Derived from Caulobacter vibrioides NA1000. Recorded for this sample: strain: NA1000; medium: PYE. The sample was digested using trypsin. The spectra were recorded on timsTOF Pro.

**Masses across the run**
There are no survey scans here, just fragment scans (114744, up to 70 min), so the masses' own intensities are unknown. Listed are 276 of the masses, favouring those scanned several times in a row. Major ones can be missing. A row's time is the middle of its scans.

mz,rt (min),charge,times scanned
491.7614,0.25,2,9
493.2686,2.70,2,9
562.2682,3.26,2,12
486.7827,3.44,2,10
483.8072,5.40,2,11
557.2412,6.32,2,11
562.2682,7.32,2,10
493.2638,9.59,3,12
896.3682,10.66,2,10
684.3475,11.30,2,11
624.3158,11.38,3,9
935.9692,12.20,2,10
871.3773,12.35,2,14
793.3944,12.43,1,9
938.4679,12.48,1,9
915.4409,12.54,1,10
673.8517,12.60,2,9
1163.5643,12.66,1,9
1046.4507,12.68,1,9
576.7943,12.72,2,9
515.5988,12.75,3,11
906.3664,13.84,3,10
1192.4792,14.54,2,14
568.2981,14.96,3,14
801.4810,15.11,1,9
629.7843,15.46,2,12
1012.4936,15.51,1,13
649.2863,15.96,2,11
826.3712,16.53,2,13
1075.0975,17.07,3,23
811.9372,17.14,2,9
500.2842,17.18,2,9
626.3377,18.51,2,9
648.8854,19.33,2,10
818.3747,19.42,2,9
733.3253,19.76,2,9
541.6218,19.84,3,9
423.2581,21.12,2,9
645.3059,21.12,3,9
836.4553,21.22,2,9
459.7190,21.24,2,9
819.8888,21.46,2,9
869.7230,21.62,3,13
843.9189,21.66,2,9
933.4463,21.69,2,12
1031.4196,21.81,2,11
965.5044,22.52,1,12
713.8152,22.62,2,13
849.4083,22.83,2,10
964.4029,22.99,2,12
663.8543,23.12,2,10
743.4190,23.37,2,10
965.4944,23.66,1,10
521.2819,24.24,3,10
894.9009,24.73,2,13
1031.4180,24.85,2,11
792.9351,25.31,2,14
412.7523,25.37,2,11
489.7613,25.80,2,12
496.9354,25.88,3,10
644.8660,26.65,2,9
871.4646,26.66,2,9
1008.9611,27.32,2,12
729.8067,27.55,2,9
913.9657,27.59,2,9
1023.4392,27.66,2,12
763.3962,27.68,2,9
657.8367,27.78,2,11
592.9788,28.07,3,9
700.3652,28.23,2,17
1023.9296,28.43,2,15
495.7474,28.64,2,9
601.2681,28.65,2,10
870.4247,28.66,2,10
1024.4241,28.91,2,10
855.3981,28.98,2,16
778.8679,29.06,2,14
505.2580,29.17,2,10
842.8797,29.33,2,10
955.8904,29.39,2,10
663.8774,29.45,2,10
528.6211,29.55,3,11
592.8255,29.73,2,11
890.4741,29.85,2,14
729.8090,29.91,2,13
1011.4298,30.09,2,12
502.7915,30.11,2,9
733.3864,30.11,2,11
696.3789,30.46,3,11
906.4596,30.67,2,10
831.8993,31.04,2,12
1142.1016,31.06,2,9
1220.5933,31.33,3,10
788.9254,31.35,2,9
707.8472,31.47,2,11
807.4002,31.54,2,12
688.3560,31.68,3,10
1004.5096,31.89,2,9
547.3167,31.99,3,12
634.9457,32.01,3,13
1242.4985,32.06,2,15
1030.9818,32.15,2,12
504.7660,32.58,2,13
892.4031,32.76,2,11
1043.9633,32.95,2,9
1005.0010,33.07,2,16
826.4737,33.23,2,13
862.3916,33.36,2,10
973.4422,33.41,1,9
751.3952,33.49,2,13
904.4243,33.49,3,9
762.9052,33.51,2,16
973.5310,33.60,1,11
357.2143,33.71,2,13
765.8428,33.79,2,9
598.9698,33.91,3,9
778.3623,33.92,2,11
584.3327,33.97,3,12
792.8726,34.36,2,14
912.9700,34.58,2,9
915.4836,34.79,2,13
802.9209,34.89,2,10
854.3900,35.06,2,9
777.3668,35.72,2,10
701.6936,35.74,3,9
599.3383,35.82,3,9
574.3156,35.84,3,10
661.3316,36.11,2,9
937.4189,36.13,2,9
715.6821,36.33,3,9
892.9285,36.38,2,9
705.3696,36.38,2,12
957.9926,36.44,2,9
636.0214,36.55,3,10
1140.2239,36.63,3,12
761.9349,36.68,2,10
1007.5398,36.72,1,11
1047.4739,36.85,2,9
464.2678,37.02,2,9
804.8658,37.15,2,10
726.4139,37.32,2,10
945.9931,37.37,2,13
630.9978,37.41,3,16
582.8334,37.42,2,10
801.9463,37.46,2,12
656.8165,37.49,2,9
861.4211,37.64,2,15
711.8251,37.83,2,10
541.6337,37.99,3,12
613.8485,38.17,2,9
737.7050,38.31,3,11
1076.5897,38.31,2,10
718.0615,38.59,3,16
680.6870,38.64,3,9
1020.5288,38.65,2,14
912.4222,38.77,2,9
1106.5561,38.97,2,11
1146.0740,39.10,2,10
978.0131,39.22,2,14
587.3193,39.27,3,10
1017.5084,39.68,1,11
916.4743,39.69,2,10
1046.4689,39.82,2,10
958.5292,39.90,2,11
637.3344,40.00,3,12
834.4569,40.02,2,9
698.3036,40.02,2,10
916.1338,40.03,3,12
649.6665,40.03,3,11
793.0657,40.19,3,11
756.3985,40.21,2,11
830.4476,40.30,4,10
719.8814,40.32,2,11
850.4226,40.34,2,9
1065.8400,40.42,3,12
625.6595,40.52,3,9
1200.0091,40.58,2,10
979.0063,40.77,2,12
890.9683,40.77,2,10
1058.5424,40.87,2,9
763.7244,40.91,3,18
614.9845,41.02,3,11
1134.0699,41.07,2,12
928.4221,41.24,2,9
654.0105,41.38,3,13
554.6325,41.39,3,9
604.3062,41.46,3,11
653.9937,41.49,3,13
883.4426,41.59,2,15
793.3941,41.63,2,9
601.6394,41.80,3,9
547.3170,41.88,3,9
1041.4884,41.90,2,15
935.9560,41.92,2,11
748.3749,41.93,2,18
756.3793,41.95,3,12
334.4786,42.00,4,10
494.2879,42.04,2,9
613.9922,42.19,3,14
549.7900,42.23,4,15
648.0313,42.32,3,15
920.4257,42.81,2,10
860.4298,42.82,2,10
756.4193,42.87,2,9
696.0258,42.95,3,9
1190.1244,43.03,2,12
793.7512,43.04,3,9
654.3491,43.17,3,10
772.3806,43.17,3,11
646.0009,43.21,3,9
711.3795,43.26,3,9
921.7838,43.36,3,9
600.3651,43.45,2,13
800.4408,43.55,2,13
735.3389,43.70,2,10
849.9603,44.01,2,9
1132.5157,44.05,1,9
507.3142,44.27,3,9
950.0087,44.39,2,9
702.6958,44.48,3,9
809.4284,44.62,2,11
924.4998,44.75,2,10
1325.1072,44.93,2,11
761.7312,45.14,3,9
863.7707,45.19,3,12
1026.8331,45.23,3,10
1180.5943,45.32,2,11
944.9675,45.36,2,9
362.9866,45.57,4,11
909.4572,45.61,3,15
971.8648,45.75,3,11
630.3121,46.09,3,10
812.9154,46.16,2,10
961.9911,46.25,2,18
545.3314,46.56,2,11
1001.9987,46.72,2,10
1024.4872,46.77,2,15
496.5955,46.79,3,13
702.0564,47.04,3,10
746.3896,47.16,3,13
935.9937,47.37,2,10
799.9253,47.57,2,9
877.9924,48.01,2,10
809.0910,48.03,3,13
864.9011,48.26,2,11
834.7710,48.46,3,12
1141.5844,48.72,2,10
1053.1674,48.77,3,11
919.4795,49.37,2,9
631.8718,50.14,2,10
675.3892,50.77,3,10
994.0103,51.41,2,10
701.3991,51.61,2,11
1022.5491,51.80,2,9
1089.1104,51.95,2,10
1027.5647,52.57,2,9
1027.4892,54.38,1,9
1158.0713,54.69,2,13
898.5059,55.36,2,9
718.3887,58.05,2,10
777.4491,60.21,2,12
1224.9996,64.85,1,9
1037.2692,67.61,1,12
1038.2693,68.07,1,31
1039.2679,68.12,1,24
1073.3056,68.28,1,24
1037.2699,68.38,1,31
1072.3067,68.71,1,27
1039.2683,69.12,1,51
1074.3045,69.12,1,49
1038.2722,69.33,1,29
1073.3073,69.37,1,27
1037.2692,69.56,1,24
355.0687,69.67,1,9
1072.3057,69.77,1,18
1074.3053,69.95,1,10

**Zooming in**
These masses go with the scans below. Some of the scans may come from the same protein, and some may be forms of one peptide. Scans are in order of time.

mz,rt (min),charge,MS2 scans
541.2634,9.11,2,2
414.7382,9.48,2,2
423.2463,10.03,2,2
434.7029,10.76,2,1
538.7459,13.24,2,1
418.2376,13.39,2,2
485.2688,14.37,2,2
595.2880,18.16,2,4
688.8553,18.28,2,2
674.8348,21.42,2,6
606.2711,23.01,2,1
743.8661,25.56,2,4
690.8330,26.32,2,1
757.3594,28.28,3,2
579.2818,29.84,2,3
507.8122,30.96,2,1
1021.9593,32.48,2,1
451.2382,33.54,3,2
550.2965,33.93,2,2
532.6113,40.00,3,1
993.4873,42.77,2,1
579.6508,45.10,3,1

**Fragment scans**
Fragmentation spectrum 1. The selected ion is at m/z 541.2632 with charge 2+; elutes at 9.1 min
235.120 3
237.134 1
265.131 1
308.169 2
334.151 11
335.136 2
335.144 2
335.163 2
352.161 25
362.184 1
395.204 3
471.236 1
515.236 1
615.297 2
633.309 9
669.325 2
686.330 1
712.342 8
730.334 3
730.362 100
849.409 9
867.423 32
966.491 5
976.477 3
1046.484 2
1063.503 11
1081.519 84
Call: DVHPTHYGR
How sure: 99%
Fragment matches: 235.120: int(HP) | 237.134: int(VH) | 334.151: b3-H2O | 352.161: b3 | 395.204: y3 | 515.236: y4-NH3 | 615.297: y5-H2O | 633.309: y5 | 730.362: y6 | 849.409: y7-H2O | 867.423: y7 | 966.491: y8 | 1081.519: prec

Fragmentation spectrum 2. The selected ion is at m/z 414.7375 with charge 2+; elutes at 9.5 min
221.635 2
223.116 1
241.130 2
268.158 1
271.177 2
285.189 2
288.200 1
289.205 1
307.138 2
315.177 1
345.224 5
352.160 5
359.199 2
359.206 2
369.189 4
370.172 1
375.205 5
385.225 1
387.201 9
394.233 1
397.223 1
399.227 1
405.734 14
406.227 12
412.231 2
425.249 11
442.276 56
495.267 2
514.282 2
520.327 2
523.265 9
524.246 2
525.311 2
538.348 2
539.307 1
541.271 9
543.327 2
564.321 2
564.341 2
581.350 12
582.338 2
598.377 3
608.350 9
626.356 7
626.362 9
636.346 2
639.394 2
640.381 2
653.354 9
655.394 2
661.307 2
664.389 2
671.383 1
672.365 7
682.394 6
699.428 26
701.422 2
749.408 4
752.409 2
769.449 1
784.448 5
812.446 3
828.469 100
Call: ETRPGLR
How sure: 99%
Fragment matches: 271.177: y2-NH3 | 288.200: y2 | 345.224: y3 | 359.206: a3 | 369.189: b3-H2O | 370.172: b3-NH3 | 387.201: b3 | 405.734: prec-H2O++ | 406.227: prec-NH3++ | 412.231: int(TRPG) | 425.249: y4-NH3 | 442.276: y4 | 523.265: b5-H2O | 524.246: b5-NH3 | 541.271: b5 | 581.350: y5-NH3 | 598.377: y5 | 636.346: b6-H2O | 682.394: y6-NH3 | 699.428: y6 | 828.469: prec

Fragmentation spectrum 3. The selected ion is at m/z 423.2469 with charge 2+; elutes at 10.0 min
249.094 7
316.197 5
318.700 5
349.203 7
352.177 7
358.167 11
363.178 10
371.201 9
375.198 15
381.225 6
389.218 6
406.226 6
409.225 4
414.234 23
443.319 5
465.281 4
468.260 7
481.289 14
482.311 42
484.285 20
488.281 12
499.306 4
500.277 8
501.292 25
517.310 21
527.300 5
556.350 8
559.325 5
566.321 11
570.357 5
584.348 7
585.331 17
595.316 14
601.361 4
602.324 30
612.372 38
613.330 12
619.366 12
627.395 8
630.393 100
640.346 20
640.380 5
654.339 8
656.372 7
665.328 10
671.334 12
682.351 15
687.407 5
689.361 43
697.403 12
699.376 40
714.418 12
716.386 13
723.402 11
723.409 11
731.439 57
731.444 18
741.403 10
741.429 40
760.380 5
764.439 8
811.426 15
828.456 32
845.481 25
Call: NTLRVDK
How sure: 98%
Fragment matches: 371.201: int(RVD) | 414.234: prec-H2O++ | 468.260: b4-NH3 | 484.285: int(LRVD) | 500.277: y4-NH3 | 517.310: y4 | 584.348: b5 | 612.372: y5-H2O | 630.393: y5 | 682.351: b6-NH3 | 699.376: b6 | 714.418: y6-NH3 | 731.439: y6 | 845.481: prec

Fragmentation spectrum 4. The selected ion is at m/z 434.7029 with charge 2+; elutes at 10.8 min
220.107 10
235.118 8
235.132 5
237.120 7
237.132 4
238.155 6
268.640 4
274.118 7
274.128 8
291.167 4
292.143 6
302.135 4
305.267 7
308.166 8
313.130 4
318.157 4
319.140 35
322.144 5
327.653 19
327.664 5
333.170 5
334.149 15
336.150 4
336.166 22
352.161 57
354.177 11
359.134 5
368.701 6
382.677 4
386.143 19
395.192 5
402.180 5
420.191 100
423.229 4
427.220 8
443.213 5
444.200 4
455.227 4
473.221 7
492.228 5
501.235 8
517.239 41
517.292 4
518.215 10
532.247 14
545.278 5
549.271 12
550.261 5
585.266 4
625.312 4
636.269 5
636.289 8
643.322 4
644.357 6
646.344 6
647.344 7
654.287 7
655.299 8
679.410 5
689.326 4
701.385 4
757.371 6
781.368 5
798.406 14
Relative to scan 1, the neutral mass is about 213.12 Da lighter. Shared peaks include scan 1's b3. Moved by the same mass: that scan's y5 to 420.191 (y3 here), y6 to 517.239 (y4 here).
Call: DVHPTHY
How sure: 90%
Fragment matches: 235.118: int(HP) | 237.132: int(VH) | 318.157: int(HPT-H2O) | 319.140: y2 | 327.653: y5++ | 334.149: b3-H2O | 336.166: int(HPT) | 352.161: b3 | 402.180: y3-H2O | 420.191: y3 | 473.221: int(HPTH) | 517.239: y4 | 532.247: b5-H2O | 550.261: b5 | 636.289: y5-H2O

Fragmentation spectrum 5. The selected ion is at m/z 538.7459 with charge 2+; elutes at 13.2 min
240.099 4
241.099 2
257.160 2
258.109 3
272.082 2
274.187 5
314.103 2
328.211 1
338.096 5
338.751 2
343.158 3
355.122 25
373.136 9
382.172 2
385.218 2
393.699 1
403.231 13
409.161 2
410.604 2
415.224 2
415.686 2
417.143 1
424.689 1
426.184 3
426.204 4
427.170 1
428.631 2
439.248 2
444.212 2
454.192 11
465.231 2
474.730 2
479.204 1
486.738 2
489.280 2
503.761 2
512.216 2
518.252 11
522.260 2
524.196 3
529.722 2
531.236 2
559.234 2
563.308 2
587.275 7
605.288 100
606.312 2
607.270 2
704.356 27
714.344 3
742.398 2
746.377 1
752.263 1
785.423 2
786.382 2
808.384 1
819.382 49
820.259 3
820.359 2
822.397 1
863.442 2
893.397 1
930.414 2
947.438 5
Call: EQDVSDEVR
How sure: 99%
Fragment matches: 240.099: b2-H2O | 257.160: y2-NH3 | 258.109: b2 | 274.187: y2 | 343.158: int(QDV) | 355.122: b3-H2O | 373.136: b3 | 385.218: y3-H2O | 403.231: y3 | 454.192: b4-H2O | 518.252: y4 | 531.236: a5 | 559.234: b5 | 587.275: y5-H2O | 605.288: y5 | 704.356: y6 | 819.382: y7 | 930.414: y8-NH3 | 947.438: y8

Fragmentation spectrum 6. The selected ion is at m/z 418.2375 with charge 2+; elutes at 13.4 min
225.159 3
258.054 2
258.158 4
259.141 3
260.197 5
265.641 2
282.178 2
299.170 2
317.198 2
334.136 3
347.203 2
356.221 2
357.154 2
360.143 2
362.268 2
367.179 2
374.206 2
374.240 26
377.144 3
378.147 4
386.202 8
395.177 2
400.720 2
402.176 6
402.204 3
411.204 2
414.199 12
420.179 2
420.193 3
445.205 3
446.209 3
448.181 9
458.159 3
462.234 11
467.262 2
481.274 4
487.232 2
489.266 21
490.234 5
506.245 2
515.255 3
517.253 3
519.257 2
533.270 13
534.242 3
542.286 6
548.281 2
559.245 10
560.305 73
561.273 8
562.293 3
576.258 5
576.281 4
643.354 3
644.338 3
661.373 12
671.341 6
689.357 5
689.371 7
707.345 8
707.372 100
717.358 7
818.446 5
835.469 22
Call: KFADGGLK
How sure: 99%
Fragment matches: 258.158: b2-H2O | 259.141: b2-NH3 | 260.197: y2 | 374.240: y4 | 445.205: b4-NH3 | 462.234: b4 | 489.266: y5 | 519.257: b5 | 548.281: a6 | 559.245: b6-NH3 | 560.305: y6 | 576.281: b6 | 689.357: b7 | 707.372: y7 | 835.469: prec

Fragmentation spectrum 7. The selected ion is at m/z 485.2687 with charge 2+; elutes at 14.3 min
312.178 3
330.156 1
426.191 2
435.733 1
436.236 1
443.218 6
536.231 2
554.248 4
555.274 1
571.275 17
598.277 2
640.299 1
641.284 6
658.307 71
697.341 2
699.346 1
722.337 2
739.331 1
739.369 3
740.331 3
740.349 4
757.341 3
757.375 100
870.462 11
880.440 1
Call: VIVSQMHR
How sure: 99%
Fragment matches: 312.178: y2 | 426.191: y3-NH3 | 435.733: y7++ | 443.218: y3 | 554.248: y4-NH3 | 571.275: y4 | 640.299: y5-H2O | 641.284: y5-NH3 | 658.307: y5 | 739.369: y6-H2O | 740.349: y6-NH3 | 757.375: y6 | 870.462: y7

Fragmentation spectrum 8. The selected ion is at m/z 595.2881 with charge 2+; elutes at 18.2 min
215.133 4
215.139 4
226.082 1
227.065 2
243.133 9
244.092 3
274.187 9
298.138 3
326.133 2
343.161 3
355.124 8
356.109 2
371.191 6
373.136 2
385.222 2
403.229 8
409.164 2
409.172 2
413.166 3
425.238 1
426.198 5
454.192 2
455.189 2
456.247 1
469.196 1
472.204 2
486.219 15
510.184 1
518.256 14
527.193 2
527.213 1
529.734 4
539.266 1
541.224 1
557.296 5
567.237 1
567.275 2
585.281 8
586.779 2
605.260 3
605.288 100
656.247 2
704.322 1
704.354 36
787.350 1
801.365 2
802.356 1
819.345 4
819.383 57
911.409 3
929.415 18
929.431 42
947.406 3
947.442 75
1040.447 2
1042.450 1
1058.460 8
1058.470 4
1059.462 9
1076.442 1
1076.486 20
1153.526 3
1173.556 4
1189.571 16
Against scan 5, this peptide measures about 113.08 Da heavier. Shared peaks include scan 5's y2, y3, y4, y5, y6, y7 and y8. Moved by the same mass: scan 5's b2 to 371.191 (b3 here), b3 to 486.219 (b4 here).
Call: LEQDVSDEVR
How sure: 99%
Fragment matches: 215.139: a2 | 243.133: b2 | 244.092: int(QD) | 274.187: y2 | 343.161: int(QDV) | 355.124: int(EQD-H2O) | 371.191: b3 | 373.136: int(EQD) | 385.222: y3-H2O | 403.229: y3 | 469.196: b4-NH3 | 472.204: int(EQDV) | 486.219: b4 | 518.256: y4 | 557.296: a5 | 567.275: b5-H2O | 585.281: b5 | 586.779: prec-NH3++ | 605.288: y5 | 704.354: y6 | 787.350: b7 | 801.365: y7-H2O | 802.356: y7-NH3 | 819.383: y7 | 929.431: y8-H2O | 947.442: y8 | 1058.470: y9-H2O | 1059.462: y9-NH3 | 1076.486: y9 | 1189.571: prec

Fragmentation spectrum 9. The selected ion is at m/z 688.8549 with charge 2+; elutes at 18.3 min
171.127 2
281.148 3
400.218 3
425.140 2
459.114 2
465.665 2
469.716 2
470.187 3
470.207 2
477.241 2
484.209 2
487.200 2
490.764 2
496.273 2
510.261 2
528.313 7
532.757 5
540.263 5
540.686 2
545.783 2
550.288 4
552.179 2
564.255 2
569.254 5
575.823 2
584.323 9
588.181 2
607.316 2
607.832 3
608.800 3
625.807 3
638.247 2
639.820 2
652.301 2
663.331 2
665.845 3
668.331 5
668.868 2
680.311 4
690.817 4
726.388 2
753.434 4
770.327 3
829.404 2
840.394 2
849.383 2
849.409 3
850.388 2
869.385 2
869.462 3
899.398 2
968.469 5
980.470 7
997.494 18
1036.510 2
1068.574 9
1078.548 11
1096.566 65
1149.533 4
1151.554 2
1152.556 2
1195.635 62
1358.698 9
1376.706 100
Call: VKDGKPQDEVVY
How sure: 99%
Fragment matches: 281.148: y2 | 400.218: b4 | 470.187: int(PQDE) | 528.313: b5 | 540.263: b10-NH3++ | 569.254: int(PQDEV) | 753.434: b7 | 849.409: y7 | 980.470: b9-NH3 | 997.494: b9 | 1068.574: a10 | 1078.548: b10-H2O | 1096.566: b10 | 1149.533: y10 | 1195.635: b11 | 1376.706: prec

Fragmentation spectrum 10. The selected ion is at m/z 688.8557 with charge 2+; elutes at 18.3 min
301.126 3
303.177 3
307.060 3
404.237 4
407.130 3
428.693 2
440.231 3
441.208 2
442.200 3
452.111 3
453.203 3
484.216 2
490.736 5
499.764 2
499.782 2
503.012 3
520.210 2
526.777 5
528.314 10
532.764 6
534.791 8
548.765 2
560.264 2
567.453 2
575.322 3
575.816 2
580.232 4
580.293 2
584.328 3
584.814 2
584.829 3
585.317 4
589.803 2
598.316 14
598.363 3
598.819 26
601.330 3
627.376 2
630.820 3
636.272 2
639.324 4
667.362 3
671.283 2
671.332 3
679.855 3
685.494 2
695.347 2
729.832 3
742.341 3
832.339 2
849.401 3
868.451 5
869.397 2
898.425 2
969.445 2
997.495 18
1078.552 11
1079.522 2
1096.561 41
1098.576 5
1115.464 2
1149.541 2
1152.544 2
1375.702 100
The same precursor as scan 9 and at about the same time. The peaks in common include that scan's b5, b9, b10, y7 and y10.
Call: VKDGKPQDEVVY
How sure: 99%
Fragment matches: 490.736: b9-NH3++ | 528.314: b5 | 589.803: b11-NH3++ | 598.316: b11++ | 639.324: y11++ | 679.855: prec-H2O++ | 849.401: y7 | 868.451: b8 | 997.495: b9 | 1078.552: b10-H2O | 1096.561: b10 | 1149.541: y10

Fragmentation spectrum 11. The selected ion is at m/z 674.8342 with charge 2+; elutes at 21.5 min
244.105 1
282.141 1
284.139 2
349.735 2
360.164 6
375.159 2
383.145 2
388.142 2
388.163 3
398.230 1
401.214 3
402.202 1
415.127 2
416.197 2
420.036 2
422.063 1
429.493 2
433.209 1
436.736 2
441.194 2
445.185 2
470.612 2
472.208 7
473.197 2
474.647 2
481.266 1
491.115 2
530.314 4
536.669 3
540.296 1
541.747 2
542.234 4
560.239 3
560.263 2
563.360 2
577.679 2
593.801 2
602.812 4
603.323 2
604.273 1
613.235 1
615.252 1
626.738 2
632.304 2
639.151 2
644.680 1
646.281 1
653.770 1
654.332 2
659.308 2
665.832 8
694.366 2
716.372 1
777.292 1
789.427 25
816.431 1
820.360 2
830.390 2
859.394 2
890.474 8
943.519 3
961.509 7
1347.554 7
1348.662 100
Call: SGGWATPYKPER
How sure: 99%
Fragment matches: 360.164: a4 | 388.163: b4 | 401.214: y3 | 416.197: int(GWAT) | 433.209: int(ATPY) | 436.736: y7-H2O++ | 441.194: b5-H2O | 481.266: y8++ | 542.234: b6-H2O | 560.239: b6 | 593.801: y10-H2O++ | 602.812: y10++ | 665.832: prec-H2O++ | 789.427: y6 | 820.360: b8 | 890.474: y7 | 961.509: y8 | 1348.662: prec

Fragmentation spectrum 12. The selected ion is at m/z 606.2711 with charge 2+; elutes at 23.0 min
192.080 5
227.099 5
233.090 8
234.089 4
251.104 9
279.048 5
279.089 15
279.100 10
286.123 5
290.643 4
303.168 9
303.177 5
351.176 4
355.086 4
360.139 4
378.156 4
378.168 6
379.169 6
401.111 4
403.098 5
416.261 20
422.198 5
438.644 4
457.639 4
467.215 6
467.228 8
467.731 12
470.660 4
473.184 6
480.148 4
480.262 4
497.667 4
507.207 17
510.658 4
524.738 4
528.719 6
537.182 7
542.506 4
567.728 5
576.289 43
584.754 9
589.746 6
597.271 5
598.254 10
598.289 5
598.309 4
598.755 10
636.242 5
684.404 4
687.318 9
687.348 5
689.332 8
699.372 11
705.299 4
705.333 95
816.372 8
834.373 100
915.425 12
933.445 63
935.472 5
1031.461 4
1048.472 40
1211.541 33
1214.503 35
Call: YDVEEC[Carbamidomethyl]IQR
How sure: 99%
Fragment matches: 251.104: a2 | 279.100: b2 | 303.177: y2 | 378.168: b3 | 416.261: y3 | 467.228: y7++ | 473.184: int(DVEE) | 507.207: b4 | 524.738: y8++ | 576.289: y4 | 597.271: prec-H2O++ | 636.242: b5 | 687.318: y5-H2O | 705.333: y5 | 816.372: y6-H2O | 834.373: y6 | 915.425: y7-H2O | 933.445: y7 | 1048.472: y8 | 1211.541: prec

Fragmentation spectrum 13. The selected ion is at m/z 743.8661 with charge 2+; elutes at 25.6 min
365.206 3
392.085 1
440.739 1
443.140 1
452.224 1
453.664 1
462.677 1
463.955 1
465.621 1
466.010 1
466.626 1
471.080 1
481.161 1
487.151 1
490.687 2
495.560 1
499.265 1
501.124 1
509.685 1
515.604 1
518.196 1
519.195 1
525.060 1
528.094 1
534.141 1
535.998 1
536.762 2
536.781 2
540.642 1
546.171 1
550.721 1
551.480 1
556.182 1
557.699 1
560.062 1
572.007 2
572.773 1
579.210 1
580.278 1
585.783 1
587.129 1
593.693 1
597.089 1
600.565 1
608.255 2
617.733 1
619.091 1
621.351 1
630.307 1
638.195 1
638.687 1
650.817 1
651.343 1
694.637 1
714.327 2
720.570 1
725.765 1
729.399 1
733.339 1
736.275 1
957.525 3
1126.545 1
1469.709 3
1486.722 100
Call: GEIDDIDNLGNRR
How sure: 90%
Fragment matches: 365.206: y6++ | 536.781: y9++ | 585.783: y10-NH3++ | 729.399: y6 | 957.525: y8 | 1486.722: prec

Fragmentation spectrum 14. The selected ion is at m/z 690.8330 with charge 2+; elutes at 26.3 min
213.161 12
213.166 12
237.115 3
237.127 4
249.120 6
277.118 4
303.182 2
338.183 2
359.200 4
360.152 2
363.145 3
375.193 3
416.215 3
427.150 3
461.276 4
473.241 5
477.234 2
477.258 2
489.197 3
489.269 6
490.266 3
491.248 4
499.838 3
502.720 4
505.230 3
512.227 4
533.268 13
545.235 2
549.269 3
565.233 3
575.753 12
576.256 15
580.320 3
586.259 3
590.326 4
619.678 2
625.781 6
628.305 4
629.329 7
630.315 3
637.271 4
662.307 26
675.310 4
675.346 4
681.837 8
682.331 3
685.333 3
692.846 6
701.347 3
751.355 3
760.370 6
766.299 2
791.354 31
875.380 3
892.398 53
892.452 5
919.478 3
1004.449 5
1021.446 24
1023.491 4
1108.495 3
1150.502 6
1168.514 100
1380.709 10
Call: IVFETEEETGAR
How sure: 99%
Fragment matches: 213.161: b2 | 277.118: int(FE) | 303.182: y3 | 461.276: a4 | 477.234: int(VFET) | 489.269: b4 | 502.720: y9-NH3++ | 533.268: y5 | 575.753: y10-H2O++ | 576.256: y10-NH3++ | 590.326: b5 | 625.781: y11-NH3++ | 662.307: y6 | 681.837: prec-H2O++ | 682.331: prec-NH3++ | 701.347: b6-H2O | 791.354: y7 | 875.380: y8-NH3 | 892.398: y8 | 1021.446: y9 | 1150.502: y10-H2O | 1168.514: y10

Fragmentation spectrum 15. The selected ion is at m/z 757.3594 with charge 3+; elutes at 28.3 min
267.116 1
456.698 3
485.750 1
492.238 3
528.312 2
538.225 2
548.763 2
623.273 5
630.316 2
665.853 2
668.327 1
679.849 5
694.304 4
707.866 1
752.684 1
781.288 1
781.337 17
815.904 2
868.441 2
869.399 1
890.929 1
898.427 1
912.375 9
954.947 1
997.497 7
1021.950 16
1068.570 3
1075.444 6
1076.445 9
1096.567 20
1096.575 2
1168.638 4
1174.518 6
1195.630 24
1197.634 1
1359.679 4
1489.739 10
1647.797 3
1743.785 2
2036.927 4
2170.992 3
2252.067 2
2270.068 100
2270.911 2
Compared with scan 10, the neutral mass is about 893.36 Da heavier. Recurring here: scan 10's b5, b8, b9 and b10.
Call: VKDGKPQDEVVYMSAMEESK
How sure: 99%
Fragment matches: 456.698: y8++ | 492.238: y4 | 528.312: b5 | 538.225: y9++ | 623.273: y5 | 668.327: int(PQDEVV) | 679.849: b12++ | 694.304: y6 | 781.337: y7 | 815.904: b15-NH3++ | 868.441: b8 | 912.375: y8 | 997.497: b9 | 1021.950: y18++ | 1068.570: a10 | 1075.444: y9 | 1096.567: b10 | 1174.518: y10 | 1195.630: b11 | 1489.739: b13 | 1647.797: b15 | 2036.927: b18 | 2170.992: y19 | 2270.068: prec

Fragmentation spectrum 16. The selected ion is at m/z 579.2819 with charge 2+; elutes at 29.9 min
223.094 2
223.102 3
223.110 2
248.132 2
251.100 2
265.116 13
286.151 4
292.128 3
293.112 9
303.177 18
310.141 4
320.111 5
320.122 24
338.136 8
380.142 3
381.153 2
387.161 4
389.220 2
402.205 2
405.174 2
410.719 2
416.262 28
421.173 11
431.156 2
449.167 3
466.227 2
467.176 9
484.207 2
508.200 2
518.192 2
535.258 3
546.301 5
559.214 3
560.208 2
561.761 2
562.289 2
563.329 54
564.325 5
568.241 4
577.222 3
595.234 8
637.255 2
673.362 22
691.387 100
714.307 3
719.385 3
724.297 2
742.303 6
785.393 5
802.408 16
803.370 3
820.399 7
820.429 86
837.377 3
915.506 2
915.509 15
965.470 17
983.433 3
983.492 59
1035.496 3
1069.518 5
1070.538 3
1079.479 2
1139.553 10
Call: SSYEQFLQR
How sure: 99%
Fragment matches: 251.100: int(SY) | 265.116: int(YE-CO) | 286.151: y2-NH3 | 293.112: int(YE) | 303.177: y2 | 310.141: a3 | 320.122: b3-H2O | 338.136: b3 | 380.142: int(SYE) | 389.220: int(QFL) | 402.205: y6-NH3++ | 405.174: int(EQF) | 410.719: y6++ | 416.262: y3 | 421.173: int(YEQ) | 449.167: b4-H2O | 467.176: b4 | 508.200: int(SYEQ) | 546.301: y4-NH3 | 563.329: y4 | 568.241: int(YEQF) | 577.222: b5-H2O | 595.234: b5 | 691.387: y5 | 714.307: a6 | 724.297: b6-H2O | 742.303: b6 | 820.429: y6 | 837.377: b7-H2O | 983.492: y7

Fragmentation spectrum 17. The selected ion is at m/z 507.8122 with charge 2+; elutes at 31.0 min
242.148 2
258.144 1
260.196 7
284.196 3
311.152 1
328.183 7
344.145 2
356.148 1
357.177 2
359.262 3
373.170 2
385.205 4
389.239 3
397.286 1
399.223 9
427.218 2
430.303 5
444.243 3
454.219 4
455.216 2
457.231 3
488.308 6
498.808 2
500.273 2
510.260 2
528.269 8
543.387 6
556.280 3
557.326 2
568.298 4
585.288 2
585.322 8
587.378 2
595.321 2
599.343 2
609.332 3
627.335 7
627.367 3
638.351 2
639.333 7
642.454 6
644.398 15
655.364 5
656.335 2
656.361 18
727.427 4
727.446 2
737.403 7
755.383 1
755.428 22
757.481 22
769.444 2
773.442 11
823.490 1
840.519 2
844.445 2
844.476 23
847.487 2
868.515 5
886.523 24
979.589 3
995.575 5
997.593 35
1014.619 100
Call: KEDVLAVLK
How sure: 99%
Fragment matches: 258.144: b2 | 260.196: y2 | 284.196: int(VLA) | 344.145: int(EDV) | 356.148: b3-NH3 | 359.262: y3 | 373.170: b3 | 399.223: int(DVLA) | 430.303: y4 | 455.216: b4-NH3 | 457.231: int(EDVL) | 498.808: prec-H2O++ | 543.387: y5 | 557.326: a5 | 568.298: b5-NH3 | 585.322: b5 | 638.351: b6-H2O | 639.333: b6-NH3 | 642.454: y6 | 656.361: b6 | 755.428: b7 | 757.481: y7 | 840.519: a8 | 868.515: b8 | 886.523: y8 | 1014.619: prec
Apparently also in the isolation window: GIAEGVVEIK, charge 2, m/z 507.80; its peaks: 242.148: b3 | 389.239: y3 | 488.308: y4 | 587.378: y5 | 644.398: y6 | 773.442: y7 | 844.476: y8

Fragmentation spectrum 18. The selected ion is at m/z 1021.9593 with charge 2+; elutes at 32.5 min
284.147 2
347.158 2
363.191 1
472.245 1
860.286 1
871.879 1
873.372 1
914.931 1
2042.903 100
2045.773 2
Call: DGKPQDEVVYMSAMEESK
How sure: 60%
Fragment matches: 363.191: y3 | 871.879: y15++ | 2042.903: prec

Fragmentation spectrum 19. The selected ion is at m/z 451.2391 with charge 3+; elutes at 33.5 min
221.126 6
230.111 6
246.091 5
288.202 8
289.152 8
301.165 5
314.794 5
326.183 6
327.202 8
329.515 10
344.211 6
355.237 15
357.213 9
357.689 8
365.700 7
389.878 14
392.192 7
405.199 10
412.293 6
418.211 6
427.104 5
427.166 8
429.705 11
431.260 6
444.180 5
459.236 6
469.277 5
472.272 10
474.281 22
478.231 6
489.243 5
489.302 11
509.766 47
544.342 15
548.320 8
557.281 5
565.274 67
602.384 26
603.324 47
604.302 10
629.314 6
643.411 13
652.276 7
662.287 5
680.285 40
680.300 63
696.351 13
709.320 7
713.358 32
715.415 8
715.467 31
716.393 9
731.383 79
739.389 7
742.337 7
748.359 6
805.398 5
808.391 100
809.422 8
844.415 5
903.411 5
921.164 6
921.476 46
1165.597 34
Call: SVFPIKDFNER
How sure: 99%
Fragment matches: 357.213: int(IKD) | 418.211: y3 | 459.236: b8-NH3++ | 509.766: y8++ | 565.274: y4 | 662.287: y5-H2O | 680.300: y5 | 808.391: y6 | 921.476: y7 | 1165.597: y9

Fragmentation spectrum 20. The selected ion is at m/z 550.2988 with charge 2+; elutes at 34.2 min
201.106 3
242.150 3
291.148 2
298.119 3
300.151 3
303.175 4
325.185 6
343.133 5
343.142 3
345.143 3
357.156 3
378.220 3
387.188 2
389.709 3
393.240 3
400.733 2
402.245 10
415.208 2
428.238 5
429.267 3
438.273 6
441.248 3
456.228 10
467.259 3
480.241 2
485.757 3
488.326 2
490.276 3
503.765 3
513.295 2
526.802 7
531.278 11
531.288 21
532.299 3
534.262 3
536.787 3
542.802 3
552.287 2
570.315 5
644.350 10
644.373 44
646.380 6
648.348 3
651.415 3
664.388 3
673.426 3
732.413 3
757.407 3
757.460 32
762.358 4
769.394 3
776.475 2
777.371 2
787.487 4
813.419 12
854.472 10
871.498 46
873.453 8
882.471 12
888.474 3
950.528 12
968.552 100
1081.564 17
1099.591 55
Call: MPNLIEVQR
How sure: 99%
Fragment matches: 201.106: a2 | 303.175: y2 | 325.185: int(PNL) | 343.142: b3 | 402.245: y3 | 438.273: int(PNLI) | 456.228: b4 | 531.288: y4 | 552.287: b5-NH3 | 644.373: y5 | 757.460: y6 | 854.472: y7-NH3 | 871.498: y7 | 968.552: y8 | 1099.591: prec

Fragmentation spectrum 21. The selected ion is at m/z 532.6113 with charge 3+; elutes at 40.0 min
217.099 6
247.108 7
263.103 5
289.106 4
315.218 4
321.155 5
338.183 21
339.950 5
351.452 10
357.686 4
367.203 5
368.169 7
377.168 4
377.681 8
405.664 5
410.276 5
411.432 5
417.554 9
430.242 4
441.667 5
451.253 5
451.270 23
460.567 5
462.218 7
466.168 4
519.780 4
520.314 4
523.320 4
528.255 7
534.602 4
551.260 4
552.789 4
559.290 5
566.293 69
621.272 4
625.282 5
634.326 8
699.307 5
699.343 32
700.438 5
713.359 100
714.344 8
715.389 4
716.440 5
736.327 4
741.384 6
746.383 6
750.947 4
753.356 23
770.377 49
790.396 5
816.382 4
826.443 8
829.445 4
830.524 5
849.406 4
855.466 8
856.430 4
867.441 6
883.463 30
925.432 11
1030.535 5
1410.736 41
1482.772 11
Call: NAIREDALFDIYR
How sure: 99%
Fragment matches: 263.103: int(FD) | 321.155: y2-NH3 | 338.183: y2 | 451.270: y3 | 566.293: y4 | 699.343: b6 | 713.359: y5 | 741.384: y12++ | 753.356: b7-NH3 | 770.377: b7 | 826.443: y6 | 855.466: a8 | 883.463: b8 | 1030.535: b9 | 1410.736: y11

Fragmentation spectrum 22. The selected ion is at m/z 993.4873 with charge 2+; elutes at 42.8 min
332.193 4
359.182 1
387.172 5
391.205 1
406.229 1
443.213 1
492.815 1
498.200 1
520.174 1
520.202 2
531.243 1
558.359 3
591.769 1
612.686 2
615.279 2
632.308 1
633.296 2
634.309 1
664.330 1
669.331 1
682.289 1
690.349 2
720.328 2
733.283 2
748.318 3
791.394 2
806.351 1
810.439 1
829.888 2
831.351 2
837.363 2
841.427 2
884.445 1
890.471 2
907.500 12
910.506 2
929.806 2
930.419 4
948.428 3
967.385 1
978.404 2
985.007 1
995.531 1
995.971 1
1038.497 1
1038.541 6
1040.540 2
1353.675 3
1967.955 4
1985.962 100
Call: MSSVDIDTVMPHDLINAK
How sure: 99%
Fragment matches: 332.193: y3 | 387.172: b4-H2O | 443.213: int(VDID) | 520.202: b5 | 558.359: y5 | 615.279: b6-H2O | 633.296: b6 | 690.349: int(PHDLIN) | 748.318: b7 | 791.394: y14++ | 810.439: y7 | 831.351: b8-H2O | 884.445: y16++ | 890.471: y8-NH3 | 907.500: y8 | 930.419: b9-H2O | 948.428: b9 | 1038.541: y9 | 1353.675: y12 | 1985.962: prec

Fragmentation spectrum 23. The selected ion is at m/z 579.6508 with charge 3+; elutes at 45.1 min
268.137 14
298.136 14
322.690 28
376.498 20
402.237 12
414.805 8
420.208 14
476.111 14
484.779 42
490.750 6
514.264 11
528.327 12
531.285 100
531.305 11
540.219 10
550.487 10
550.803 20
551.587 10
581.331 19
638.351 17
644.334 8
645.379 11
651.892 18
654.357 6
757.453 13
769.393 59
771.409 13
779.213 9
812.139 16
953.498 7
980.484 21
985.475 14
Relative to scan 20, the neutral mass is about 637.35 Da heavier. The peaks in common include that scan's y4 and y6. Shifted by that mass: that scan's b3 to 980.484 (b9 here).
Call: IPEAVQMPNLIEVQR
How sure: 90%
Fragment matches: 322.690: y5++ | 484.779: y8++ | 514.264: y4-NH3 | 531.285: y4 | 638.351: b6 | 757.453: y6 | 769.393: b7 | 980.484: b9

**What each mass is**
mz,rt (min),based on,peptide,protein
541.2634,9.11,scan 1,DVHPTHYGR,rpoB
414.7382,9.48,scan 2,ETRPGLR,rpoB
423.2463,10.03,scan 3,NTLRVDK,rpoB
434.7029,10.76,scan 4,DVHPTHY,rpoB
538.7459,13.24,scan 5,EQDVSDEVR,rpoB
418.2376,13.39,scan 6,KFADGGLK,rpoB
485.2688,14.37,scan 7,VIVSQMHR,rpoB
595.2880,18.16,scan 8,LEQDVSDEVR,rpoB
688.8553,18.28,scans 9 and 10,VKDGKPQDEVVY,rpoB
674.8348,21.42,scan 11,SGGWATPYKPER,rpoB
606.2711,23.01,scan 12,YDVEEC[Carbamidomethyl]IQR,rpoB
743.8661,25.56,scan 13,GEIDDIDNLGNRR,rpoB
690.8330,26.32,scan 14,IVFETEEETGAR,rpoB
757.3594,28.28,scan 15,VKDGKPQDEVVYMSAMEESK,rpoB
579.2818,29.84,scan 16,SSYEQFLQR,rpoB
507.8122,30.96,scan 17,KEDVLAVLK,rpoB
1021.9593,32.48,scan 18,DGKPQDEVVYMSAMEESK (uncertain),"rpoB, if the peptide is right"
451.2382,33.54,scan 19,SVFPIKDFNER,rpoB
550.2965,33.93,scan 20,MPNLIEVQR,rpoB
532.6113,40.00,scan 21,NAIREDALFDIYR,rpoB
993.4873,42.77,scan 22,MSSVDIDTVMPHDLINAK,rpoB
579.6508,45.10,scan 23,IPEAVQMPNLIEVQR,rpoB

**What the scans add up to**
- Scans 1, 2, 3, 4, 5, 6, 7, 8, 9, 10, 11, 12, 13, 14, 15, 16, 17, 19, 20, 21, 22 and 23: 21 peptides of DNA-directed RNA polymerase subunit beta (rpoB, B8GZW7). These scans cover residues 18-48, 59-69, 84-92, 107-118, 150-157, 240-251, 284-291, 357-376, 417-426, 430-438, 448-460, 487-504, 557-565 and 602-621 of its 1356 residues. Scan 18 may belong here too.